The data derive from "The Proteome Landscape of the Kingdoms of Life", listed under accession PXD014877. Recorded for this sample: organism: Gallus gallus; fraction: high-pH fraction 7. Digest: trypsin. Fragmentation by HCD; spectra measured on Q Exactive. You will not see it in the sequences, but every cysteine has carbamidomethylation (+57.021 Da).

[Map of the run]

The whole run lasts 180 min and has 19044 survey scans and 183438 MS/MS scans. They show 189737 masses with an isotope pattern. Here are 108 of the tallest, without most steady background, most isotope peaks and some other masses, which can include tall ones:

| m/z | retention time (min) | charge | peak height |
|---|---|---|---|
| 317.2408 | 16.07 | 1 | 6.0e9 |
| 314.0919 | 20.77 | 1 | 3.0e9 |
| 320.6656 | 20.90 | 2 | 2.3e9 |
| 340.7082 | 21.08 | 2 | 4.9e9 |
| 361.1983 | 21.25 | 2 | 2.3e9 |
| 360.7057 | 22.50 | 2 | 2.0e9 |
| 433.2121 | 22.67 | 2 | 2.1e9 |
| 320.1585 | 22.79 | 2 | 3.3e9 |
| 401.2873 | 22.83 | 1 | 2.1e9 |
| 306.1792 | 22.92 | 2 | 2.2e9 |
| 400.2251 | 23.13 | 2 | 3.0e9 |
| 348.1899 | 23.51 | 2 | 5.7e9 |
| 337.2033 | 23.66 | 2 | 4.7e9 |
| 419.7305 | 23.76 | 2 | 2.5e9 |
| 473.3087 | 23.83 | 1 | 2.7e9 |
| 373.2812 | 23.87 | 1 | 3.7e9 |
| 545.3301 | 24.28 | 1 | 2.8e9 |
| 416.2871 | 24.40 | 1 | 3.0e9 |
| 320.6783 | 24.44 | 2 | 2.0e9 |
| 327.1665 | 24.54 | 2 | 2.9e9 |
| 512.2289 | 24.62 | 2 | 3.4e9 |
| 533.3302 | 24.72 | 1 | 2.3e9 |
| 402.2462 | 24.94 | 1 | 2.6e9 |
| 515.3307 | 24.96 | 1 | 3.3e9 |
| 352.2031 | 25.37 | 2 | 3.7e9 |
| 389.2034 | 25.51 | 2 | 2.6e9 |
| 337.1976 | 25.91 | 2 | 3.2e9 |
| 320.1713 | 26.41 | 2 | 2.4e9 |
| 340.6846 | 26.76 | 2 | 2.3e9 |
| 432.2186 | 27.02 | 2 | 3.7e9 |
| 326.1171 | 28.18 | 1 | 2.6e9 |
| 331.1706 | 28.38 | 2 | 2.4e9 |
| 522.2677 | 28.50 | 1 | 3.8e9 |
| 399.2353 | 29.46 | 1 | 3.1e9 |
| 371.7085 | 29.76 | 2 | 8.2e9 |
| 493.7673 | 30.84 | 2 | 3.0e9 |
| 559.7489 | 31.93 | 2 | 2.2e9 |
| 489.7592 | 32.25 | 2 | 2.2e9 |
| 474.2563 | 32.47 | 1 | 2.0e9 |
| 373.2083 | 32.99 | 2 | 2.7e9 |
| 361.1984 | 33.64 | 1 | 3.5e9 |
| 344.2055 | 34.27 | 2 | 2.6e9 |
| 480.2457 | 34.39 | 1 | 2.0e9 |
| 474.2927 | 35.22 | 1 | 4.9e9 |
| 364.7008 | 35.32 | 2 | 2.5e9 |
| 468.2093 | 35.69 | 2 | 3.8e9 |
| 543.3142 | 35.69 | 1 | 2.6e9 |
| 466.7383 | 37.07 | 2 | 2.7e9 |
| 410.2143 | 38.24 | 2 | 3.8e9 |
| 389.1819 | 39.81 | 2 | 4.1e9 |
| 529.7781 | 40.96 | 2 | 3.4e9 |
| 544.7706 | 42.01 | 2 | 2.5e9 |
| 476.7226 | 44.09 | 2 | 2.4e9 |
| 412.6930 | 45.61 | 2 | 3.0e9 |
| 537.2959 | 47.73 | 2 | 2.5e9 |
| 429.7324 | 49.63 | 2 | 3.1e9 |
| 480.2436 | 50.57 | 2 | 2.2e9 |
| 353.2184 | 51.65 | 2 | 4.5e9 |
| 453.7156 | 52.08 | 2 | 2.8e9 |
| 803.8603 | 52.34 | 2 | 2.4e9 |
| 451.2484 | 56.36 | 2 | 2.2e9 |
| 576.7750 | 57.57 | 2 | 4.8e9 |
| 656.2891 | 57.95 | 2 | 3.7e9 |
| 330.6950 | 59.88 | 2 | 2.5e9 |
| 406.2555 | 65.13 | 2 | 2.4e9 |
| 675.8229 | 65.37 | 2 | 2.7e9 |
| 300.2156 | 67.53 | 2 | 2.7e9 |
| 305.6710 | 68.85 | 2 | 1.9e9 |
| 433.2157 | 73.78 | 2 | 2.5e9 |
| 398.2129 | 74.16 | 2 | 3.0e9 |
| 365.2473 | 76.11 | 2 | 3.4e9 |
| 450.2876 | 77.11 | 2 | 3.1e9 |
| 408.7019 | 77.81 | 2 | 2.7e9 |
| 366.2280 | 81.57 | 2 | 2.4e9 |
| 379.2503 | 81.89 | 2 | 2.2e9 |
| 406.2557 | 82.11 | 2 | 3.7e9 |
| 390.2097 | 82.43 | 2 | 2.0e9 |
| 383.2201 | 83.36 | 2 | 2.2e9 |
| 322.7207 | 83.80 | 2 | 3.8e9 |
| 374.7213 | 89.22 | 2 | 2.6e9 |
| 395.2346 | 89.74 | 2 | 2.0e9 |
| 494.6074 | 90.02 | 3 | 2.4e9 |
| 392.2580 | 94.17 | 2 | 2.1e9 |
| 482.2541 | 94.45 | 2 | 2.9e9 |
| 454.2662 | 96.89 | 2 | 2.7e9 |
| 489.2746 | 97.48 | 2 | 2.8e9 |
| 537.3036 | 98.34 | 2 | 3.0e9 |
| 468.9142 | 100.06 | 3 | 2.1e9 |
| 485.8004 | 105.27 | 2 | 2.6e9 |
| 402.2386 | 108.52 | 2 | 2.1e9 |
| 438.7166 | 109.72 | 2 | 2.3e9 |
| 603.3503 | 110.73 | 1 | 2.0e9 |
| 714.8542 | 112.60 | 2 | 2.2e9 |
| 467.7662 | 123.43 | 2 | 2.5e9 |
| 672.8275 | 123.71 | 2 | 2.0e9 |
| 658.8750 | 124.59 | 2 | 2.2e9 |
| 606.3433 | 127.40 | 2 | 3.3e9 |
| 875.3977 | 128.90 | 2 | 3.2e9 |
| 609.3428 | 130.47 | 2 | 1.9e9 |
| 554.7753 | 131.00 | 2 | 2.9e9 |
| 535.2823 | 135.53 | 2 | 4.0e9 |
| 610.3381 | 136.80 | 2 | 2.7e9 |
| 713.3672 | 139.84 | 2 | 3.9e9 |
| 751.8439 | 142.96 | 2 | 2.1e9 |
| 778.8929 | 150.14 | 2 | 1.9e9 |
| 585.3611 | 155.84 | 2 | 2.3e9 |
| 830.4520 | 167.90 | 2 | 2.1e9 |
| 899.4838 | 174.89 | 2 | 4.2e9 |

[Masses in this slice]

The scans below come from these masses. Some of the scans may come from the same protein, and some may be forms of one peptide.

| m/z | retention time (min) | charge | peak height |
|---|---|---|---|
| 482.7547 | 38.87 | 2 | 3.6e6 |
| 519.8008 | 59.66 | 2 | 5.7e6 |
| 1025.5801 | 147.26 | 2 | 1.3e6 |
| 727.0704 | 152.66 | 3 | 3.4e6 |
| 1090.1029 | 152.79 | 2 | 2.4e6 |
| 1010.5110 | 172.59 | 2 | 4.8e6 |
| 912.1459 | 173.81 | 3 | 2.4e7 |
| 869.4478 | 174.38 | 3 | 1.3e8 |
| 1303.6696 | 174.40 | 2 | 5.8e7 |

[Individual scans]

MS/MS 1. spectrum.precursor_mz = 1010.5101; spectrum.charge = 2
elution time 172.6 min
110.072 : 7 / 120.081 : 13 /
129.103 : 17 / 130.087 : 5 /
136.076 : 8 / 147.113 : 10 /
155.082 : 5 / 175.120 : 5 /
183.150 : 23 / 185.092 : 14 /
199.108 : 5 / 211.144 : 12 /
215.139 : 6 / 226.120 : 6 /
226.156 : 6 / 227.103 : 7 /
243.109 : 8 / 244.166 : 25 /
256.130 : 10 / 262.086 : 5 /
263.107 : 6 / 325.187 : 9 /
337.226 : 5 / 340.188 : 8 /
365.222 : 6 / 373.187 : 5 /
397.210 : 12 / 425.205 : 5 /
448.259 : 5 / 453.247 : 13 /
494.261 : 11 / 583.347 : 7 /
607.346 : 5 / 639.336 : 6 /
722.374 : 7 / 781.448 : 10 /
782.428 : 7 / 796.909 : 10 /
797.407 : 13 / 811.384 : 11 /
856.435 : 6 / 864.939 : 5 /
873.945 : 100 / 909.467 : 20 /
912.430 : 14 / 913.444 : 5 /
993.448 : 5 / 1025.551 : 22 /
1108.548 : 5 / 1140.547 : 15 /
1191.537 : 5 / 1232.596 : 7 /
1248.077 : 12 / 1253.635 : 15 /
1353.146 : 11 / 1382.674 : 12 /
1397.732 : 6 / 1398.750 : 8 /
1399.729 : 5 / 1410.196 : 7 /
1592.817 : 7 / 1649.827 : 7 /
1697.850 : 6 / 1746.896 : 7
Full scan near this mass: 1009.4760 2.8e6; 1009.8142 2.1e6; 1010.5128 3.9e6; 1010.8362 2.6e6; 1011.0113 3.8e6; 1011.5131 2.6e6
Ion assignments: 147.113: y(1) +K; 397.210: y(3) +SY; 639.336: y(5) +LE; 811.384: y(7) +GD; 912.430: y(8) +T; 1140.547: y(10) +DL; 1253.635: y(11) +L; 1382.674: y(12) +E; 1592.817: y(14) +PL; 796.909: y(14)²⁺; 1649.827: y(15) +G; 1746.896: y(16) +P; 873.945: y(16)²⁺; 909.467: y(17)²⁺ +A; 129.103: y(1)-H2O; 130.087: y(1)-NH3; 864.939: y(16)-H2O²⁺; 185.092: b(2)-H2O; 256.130: b(3)-H2O; 155.082: int. PG; 183.150: int. PL-CO; 211.144: int. PL; 215.139: int. LT; 226.120: int. APG; 340.188: int. PLE; 365.222: int. PGPL; 494.261: int. PGPLE; 607.346: int. PGPLEL; 136.076: immonium Y; 797.407: y(14)²⁺ 13C
Leading candidate: TTAPGPLELDLTGDLESYK
Est. probability: 99%

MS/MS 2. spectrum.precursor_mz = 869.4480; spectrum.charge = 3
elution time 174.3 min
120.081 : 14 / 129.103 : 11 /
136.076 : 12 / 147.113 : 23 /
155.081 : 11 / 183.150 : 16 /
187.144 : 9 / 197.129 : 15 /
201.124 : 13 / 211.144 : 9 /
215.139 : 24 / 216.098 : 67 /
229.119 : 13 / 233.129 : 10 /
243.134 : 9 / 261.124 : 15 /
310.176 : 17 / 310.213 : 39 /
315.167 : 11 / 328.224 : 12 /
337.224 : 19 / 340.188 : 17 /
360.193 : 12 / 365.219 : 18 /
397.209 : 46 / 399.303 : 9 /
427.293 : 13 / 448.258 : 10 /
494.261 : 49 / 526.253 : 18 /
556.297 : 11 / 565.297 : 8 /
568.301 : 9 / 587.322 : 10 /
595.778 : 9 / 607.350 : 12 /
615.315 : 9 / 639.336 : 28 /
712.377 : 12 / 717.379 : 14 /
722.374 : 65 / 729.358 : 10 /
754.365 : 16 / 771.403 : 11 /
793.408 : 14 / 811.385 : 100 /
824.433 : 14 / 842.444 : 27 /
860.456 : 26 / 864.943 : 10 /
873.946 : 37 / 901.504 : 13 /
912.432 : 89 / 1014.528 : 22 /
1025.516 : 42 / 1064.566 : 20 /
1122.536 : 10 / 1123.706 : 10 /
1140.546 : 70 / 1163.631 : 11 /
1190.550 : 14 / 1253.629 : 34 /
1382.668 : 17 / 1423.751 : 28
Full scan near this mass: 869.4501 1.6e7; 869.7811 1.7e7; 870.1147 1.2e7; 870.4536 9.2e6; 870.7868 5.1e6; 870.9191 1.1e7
Against scan 1, the neutral mass is about 586.32 Da heavier. Shared peaks include scan 1's y(3), y(5), y(7), y(8), y(10), y(11), y(12) and y(16)²⁺.
Ion assignments: 147.113: y(1) +K; 310.176: y(2) +Y; 397.209: y(3) +S; 526.253: y(4) +E; 639.336: y(5) +L; 754.365: y(6) +D; 811.385: y(7) +G; 912.432: y(8) +T; 1025.516: y(9) +L; 1140.546: y(10) +D; 1253.629: y(11) +L; 1382.668: y(12) +E; 873.946: y(16)²⁺; 215.139: b(2) +LT; 328.224: b(3) +L; 427.293: b(4) +V; 587.322: b(5) +C; 860.456: b(8) +TTA; 1014.528: b(10) +PG; 129.103: y(1)-H2O; 1122.536: y(10)-H2O; 864.943: y(16)-H2O²⁺; 197.129: b(2)-H2O; 310.213: b(3)-H2O; 771.403: b(7)-H2O; 842.444: b(8)-H2O; 187.144: a(2); 155.081: int. PG; 183.150: int. PL-CO; 201.124: int. LD-CO; 211.144: int. PL; 229.119: int. LD; 243.134: int. LE; 340.188: int. PLE; 365.219: int. PGPL; 494.261: int. PGPLE; 568.301: int. PLELD; 607.350: int. PGPLEL; 136.076: immonium Y
Leading candidate: LTLVCTTAPGPLELDLTGDLESYK
Est. probability: 99%

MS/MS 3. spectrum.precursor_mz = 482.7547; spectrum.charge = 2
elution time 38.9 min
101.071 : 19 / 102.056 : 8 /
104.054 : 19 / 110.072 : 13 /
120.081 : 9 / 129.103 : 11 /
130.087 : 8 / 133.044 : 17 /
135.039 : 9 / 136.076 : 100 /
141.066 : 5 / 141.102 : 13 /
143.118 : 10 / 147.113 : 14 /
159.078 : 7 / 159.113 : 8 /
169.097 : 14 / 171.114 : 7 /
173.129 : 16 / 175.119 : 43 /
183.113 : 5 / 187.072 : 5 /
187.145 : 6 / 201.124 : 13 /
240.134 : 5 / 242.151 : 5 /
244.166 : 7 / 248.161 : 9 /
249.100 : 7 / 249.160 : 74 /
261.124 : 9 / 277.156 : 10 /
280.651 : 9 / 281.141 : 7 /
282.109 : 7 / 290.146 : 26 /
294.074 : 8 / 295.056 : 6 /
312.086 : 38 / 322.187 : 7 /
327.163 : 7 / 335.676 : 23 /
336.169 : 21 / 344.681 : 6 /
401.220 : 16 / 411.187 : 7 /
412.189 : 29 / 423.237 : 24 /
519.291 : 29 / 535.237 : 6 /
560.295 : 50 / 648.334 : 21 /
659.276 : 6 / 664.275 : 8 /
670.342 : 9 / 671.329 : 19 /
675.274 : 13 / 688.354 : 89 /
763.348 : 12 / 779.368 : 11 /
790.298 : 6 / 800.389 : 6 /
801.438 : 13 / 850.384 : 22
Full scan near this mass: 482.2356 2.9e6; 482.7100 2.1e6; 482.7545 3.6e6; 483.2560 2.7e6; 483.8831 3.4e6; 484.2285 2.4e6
Ion assignments: 175.119: y(1) +R; 322.187: y(2) +F; 423.237: y(3) +T; 560.295: y(4) +H; 280.651: y(4)²⁺; 688.354: y(5) +Q; 344.681: y(5)²⁺; 801.438: y(6) +I; 401.220: y(6)²⁺; 277.156: b(2) +YI; 670.342: y(5)-H2O; 671.329: y(5)-NH3; 335.676: y(5)-H2O²⁺; 336.169: y(5)-NH3²⁺; 249.160: a(2); 242.151: int. IQ; 101.071: immonium Q; 110.072: immonium H; 120.081: immonium F; 136.076: immonium Y
Leading candidate: YIQHTFR
Est. probability: 99%

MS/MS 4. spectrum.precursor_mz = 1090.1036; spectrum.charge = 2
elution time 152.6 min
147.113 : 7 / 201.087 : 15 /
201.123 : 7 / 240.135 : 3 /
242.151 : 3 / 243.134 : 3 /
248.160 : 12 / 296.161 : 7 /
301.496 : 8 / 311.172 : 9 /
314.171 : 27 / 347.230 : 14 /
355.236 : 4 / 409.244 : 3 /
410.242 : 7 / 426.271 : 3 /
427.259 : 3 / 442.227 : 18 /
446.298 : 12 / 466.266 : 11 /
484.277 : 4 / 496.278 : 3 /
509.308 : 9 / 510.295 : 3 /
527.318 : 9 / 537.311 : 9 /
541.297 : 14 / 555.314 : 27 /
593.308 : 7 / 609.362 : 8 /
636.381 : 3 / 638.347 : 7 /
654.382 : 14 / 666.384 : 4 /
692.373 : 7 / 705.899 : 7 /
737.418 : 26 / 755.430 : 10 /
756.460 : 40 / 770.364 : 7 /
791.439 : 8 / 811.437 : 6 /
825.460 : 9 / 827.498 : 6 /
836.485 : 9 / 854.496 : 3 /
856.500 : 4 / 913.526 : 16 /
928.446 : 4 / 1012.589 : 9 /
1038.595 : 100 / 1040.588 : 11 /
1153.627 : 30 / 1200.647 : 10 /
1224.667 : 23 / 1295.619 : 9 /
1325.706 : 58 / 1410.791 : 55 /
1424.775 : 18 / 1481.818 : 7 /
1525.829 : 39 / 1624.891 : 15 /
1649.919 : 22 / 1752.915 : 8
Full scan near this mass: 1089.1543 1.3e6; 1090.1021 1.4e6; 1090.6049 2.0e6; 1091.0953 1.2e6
Ion assignments: 147.113: y(1) +K; 248.160: y(2) +T; 347.230: y(3) +V; 446.298: y(4) +V; 756.460: y(7) +PNV; 827.498: y(8) +A; 1038.595: y(10) +PN; 1153.627: y(11) +D; 1224.667: y(12) +A; 1325.706: y(13) +T; 1424.775: y(14) +V; 1525.829: y(15) +T; 1624.891: y(16) +V; 201.087: b(2) +EA; 314.171: b(3) +L; 427.259: b(4) +L; 484.277: b(5) +G; 555.314: b(6) +A; 654.382: b(7) +V; 755.430: b(8) +T; 854.496: b(9) +V; 296.161: b(3)-H2O; 409.244: b(4)-H2O; 466.266: b(5)-H2O; 737.418: b(8)-H2O; 836.485: b(9)-H2O; 527.318: a(6); 201.123: int. VT; 242.151: int. LGA; 311.172: int. PNV; 355.236: int. ALLG; 410.242: int. PNVV; 509.308: int. PNVVV; 593.308: int. PNAPNV
Leading candidate: EALLGAVTVTADPNAPNVVVTK
Est. probability: 99%

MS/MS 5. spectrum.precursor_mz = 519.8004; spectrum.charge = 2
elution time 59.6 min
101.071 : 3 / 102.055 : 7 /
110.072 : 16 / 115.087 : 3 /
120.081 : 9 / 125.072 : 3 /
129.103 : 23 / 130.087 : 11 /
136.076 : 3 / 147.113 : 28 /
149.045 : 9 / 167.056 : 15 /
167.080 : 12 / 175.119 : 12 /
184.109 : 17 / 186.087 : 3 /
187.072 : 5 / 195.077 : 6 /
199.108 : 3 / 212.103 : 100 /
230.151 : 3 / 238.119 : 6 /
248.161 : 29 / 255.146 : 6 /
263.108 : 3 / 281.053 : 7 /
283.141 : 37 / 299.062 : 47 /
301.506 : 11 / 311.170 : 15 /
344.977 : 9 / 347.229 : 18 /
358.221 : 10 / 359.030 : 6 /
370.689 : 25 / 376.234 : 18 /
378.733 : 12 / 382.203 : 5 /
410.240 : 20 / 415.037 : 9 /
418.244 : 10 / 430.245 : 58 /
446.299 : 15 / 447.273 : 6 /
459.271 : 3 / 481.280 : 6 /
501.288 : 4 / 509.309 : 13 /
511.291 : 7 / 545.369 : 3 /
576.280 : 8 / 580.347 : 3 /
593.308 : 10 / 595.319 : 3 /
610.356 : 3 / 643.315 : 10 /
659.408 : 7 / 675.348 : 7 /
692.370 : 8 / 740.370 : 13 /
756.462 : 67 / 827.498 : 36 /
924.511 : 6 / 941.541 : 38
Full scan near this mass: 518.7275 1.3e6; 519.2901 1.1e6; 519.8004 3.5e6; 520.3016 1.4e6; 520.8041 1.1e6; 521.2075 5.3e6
Compared with scan 4, this peptide measures about 1140.61 Da lighter. Shared peaks include that scan's y(1), y(2), y(3), y(4), y(7) and y(8).
Ion assignments: 147.113: y(1) +K; 248.161: y(2) +T; 347.229: y(3) +V; 446.299: y(4) +V; 545.369: y(5) +V; 659.408: y(6) +N; 756.462: y(7) +P; 378.733: y(7)²⁺; 827.498: y(8) +A; 941.541: y(9) +N; 212.103: b(2) +PN; 283.141: b(3) +A; 593.308: b(6) +PNV; 692.370: b(7) +V; 129.103: y(1)-H2O; 130.087: y(1)-NH3; 230.151: y(2)-H2O; 924.511: y(9)-NH3; 195.077: b(2)-NH3; 576.280: b(6)-NH3; 675.348: b(7)-NH3; 184.109: a(2); 255.146: a(3); 511.291: prec-NH3²⁺; 186.087: int. NA; 311.170: int. PNV; 410.240: int. PNVV; 509.309: int. PNVVV; 610.356: int. PNVVVT
Leading candidate: PNAPNVVVTK
Est. probability: 99%

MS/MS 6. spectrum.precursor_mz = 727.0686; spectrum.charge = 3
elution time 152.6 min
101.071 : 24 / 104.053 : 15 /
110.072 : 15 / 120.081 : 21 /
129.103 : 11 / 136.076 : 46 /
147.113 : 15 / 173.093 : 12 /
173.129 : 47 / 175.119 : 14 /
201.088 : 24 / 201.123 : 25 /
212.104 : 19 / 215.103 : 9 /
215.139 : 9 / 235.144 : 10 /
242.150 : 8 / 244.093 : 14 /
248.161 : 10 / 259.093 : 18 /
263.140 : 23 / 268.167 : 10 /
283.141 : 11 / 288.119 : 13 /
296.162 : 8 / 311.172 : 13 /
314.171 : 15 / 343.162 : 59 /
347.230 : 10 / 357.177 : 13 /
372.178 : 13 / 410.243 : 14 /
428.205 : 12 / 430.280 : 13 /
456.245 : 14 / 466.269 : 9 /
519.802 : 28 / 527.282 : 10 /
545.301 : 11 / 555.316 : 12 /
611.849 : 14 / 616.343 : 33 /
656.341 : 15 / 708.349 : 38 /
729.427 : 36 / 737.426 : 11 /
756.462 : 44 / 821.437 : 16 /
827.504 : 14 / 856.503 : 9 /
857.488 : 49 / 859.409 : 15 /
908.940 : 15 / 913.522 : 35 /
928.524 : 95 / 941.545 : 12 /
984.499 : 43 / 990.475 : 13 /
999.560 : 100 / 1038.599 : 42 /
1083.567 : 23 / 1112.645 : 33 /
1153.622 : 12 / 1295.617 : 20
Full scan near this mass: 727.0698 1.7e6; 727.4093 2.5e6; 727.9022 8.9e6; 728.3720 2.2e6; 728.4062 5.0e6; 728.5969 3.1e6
The same neutral mass as scan 4, in a different charge state and at about the same time. Shared peaks include scan 4's b(6), y(1), y(2), y(3), y(7), y(8), y(10) and y(11).
Ion assignments: 147.113: y(1) +K; 248.161: y(2) +T; 347.230: y(3) +V; 756.462: y(7); 827.504: y(8) +A; 941.545: y(9) +N; 1038.599: y(10) +P; 519.802: y(10)²⁺; 1153.622: y(11) +D; 201.088: b(2) +EA; 314.171: b(3) +L; 555.316: b(6) +LGA; 129.103: y(1)-H2O; 215.139: y(4)-NH3²⁺; 296.162: b(3)-H2O; 466.269: b(5)-H2O; 737.426: b(8)-H2O; 173.093: a(2); 242.150: int. LGA; 283.141: int. PNA; 288.119: int. TAD; 311.172: int. PNV; 410.243: int. PNVV
Leading candidate: EALLGAVTVTADPNAPNVVVTK
Est. probability: 99%
Likely co-fragmented peptide: VDQLAAQLADLAAR, 2+, precursor 727.90. Ions: 175.119: y(1); 215.103: b(2); 343.162: b(3); 430.280: y(4); 456.245: b(4); 527.282: b(5); 616.343: y(6); 729.427: y(7); 857.488: y(8); 928.524: y(9); 999.560: y(10); 1112.645: y(11)

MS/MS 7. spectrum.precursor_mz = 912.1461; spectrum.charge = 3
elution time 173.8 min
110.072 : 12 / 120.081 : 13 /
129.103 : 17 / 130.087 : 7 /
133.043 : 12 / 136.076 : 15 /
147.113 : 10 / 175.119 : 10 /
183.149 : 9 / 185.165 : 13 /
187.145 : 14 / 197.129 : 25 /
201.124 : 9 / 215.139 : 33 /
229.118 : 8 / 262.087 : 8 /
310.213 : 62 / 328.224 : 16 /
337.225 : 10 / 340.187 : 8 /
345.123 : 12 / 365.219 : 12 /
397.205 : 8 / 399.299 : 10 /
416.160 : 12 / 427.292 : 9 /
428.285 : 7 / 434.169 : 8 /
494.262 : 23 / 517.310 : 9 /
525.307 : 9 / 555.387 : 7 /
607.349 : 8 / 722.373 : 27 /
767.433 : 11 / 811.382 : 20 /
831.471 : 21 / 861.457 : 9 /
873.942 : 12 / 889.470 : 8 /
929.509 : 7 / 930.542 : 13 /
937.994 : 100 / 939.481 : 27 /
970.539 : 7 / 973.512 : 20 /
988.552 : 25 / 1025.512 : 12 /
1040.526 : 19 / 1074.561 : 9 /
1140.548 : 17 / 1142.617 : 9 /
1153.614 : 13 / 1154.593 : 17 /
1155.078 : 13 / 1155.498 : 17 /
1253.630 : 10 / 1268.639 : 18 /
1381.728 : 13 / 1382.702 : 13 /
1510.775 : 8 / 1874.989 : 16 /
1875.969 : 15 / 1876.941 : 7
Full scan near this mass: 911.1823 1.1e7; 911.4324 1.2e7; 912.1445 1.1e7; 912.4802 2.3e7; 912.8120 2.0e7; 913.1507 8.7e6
Relative to scan 2, the neutral mass is about 128.09 Da heavier. Recurring here: that scan's b(2), b(3), b(4) and y(1). Moved by the same mass: scan 2's y(3) to 525.307 (y(4) here), y(5) to 767.433 (y(6) here), y(7) to 939.481 (y(8) here), y(8) to 1040.526 (y(9) here), y(9) to 1153.614 (y(10) here).
Ion assignments: 147.113: y(1) +K; 525.307: y(4) +SYK; 767.433: y(6) +LE; 939.481: y(8) +GD; 1040.526: y(9) +T; 1153.614: y(10) +L; 1268.639: y(11) +D; 1381.728: y(12) +L; 1510.775: y(13) +E; 889.470: y(16)²⁺ +GPL; 1874.989: y(17) +P; 937.994: y(17)²⁺; 973.512: y(18)²⁺ +A; 1074.561: y(20)²⁺ +TT; 215.139: b(2) +LT; 328.224: b(3) +L; 427.292: b(4) +V; 129.103: y(1)-H2O; 130.087: y(1)-NH3; 197.129: b(2)-H2O; 310.213: b(3)-H2O; 187.145: a(2); 399.299: a(4); 201.124: int. LD-CO; 229.118: int. LD; 262.087: int. CT; 340.187: int. PLE; 365.219: int. PGPL; 434.169: int. CTTA; 494.262: int. PGPLE; 607.349: int. PGPLEL; 133.043: immonium C(cam); 136.076: immonium Y
Leading candidate: LTLVCTTAPGPLELDLTGDLESYKK
Est. probability: 99%

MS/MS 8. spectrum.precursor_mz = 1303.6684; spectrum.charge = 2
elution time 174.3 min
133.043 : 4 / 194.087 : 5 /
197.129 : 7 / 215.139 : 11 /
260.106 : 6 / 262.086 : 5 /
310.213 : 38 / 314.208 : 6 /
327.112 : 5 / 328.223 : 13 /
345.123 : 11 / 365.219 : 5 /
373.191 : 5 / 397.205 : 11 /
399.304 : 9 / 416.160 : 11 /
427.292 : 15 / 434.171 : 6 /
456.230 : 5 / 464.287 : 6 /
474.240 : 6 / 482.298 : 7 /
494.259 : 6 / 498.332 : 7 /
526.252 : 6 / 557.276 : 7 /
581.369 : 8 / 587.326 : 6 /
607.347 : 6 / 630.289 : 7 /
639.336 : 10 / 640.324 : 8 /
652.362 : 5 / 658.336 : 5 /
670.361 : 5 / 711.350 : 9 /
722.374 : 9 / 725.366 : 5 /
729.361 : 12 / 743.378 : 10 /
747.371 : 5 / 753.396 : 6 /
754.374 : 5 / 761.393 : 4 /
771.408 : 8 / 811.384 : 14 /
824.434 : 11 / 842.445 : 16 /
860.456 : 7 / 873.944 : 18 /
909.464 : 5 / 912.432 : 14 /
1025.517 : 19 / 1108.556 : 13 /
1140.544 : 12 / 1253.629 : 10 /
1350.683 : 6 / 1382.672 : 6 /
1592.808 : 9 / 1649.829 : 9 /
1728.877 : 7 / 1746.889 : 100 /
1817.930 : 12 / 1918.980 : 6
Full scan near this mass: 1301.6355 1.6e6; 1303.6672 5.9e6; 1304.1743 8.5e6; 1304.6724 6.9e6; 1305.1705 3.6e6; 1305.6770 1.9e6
The same neutral mass as scan 2, at another charge and at about the same time. Shared peaks include scan 2's y(5), y(7), y(8), y(9), y(10), y(11), y(12) and y(16)²⁺.
Ion assignments: 397.205: y(3) +SYK; 526.252: y(4) +E; 639.336: y(5) +L; 811.384: y(7) +GD; 912.432: y(8) +T; 1025.517: y(9) +L; 1140.544: y(10) +D; 1253.629: y(11) +L; 1382.672: y(12) +E; 1592.808: y(14) +PL; 1649.829: y(15) +G; 1746.889: y(16) +P; 873.944: y(16)²⁺; 1817.930: y(17) +A; 909.464: y(17)²⁺; 1918.980: y(18) +T; 215.139: b(2) +LT; 328.223: b(3) +L; 427.292: b(4) +V; 587.326: b(5) +C; 860.456: b(8) +TTA; 1728.877: y(16)-H2O; 197.129: b(2)-H2O; 310.213: b(3)-H2O; 670.361: b(6)-H2O; 771.408: b(7)-H2O; 842.445: b(8)-H2O; 260.106: int. VC; 262.086: int. CT; 314.208: int. TLV; 365.219: int. PGPL; 373.191: int. LVC; 434.171: int. CTTA; 474.240: int. TLVC; 494.259: int. PGPLE; 607.347: int. PGPLEL; 133.043: immonium C(cam)
Leading candidate: LTLVCTTAPGPLELDLTGDLESYK
Est. probability: 99%

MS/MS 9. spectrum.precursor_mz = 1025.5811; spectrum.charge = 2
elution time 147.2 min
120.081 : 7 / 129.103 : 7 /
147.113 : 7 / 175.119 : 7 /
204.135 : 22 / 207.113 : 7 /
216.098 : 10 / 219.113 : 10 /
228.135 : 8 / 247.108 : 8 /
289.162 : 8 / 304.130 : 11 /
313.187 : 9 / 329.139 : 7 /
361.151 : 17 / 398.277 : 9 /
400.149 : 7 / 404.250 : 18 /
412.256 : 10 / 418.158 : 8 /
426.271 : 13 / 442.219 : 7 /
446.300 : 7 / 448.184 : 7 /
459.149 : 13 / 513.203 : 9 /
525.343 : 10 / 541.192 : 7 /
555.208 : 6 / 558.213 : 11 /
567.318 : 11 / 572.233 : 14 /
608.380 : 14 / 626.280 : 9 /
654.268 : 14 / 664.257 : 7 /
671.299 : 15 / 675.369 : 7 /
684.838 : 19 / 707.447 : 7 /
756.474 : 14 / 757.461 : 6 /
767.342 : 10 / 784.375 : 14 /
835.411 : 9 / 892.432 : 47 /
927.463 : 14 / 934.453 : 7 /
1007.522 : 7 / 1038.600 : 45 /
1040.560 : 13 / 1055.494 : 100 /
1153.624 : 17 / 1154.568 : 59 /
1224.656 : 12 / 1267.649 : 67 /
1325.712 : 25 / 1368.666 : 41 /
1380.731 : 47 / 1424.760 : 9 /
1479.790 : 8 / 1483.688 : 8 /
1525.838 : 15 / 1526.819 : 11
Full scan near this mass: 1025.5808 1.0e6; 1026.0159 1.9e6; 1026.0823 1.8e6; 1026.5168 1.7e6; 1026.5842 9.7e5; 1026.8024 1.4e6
Compared with scan 6, this peptide measures about 129.04 Da lighter. Shared peaks include scan 6's y(1), y(7), y(10) and y(11). Moved by the same mass: scan 6's b(6) to 426.271 (b(5) here).
Ion assignments: 147.113: y(1) +K; 446.300: y(4) +VVT; 756.474: y(7) +PNV; 1038.600: y(10) +PNA; 1153.624: y(11) +D; 1224.656: y(12) +A; 1325.712: y(13) +T; 1525.838: y(15) +TV; 426.271: b(5); 525.343: b(6) +V; 129.103: y(1)-H2O; 608.380: b(7)-H2O; 707.447: b(8)-H2O; 398.277: a(5)
Leading candidate: ALLGAVTVTADPNAPNVVVTK
Est. probability: 99%

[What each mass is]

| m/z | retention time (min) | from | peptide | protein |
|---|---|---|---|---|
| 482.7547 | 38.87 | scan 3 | YIQHTFR | ARHGDIA |
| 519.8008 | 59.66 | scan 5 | PNAPNVVVTK | ARHGDIA |
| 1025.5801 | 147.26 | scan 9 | ALLGAVTVTADPNAPNVVVTK | ARHGDIA |
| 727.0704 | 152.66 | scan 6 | EALLGAVTVTADPNAPNVVVTK | ARHGDIA |
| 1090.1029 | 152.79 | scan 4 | EALLGAVTVTADPNAPNVVVTK | ARHGDIA |
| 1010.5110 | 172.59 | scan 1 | TTAPGPLELDLTGDLESYK | ARHGDIA |
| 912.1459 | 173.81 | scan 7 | LTLVCTTAPGPLELDLTGDLESYKK | ARHGDIA |
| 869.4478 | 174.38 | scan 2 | LTLVCTTAPGPLELDLTGDLESYK | ARHGDIA |
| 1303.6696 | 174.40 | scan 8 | LTLVCTTAPGPLELDLTGDLESYK | ARHGDIA |

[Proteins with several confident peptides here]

- Scans 1, 2, 3, 4, 5, 6, 7, 8 and 9: 7 peptides of Rho GDP-dissociation inhibitor 1 (ARHGDIA, F1P3P3). These scans cover residues 53-99 and 128-134 of its 204 residues.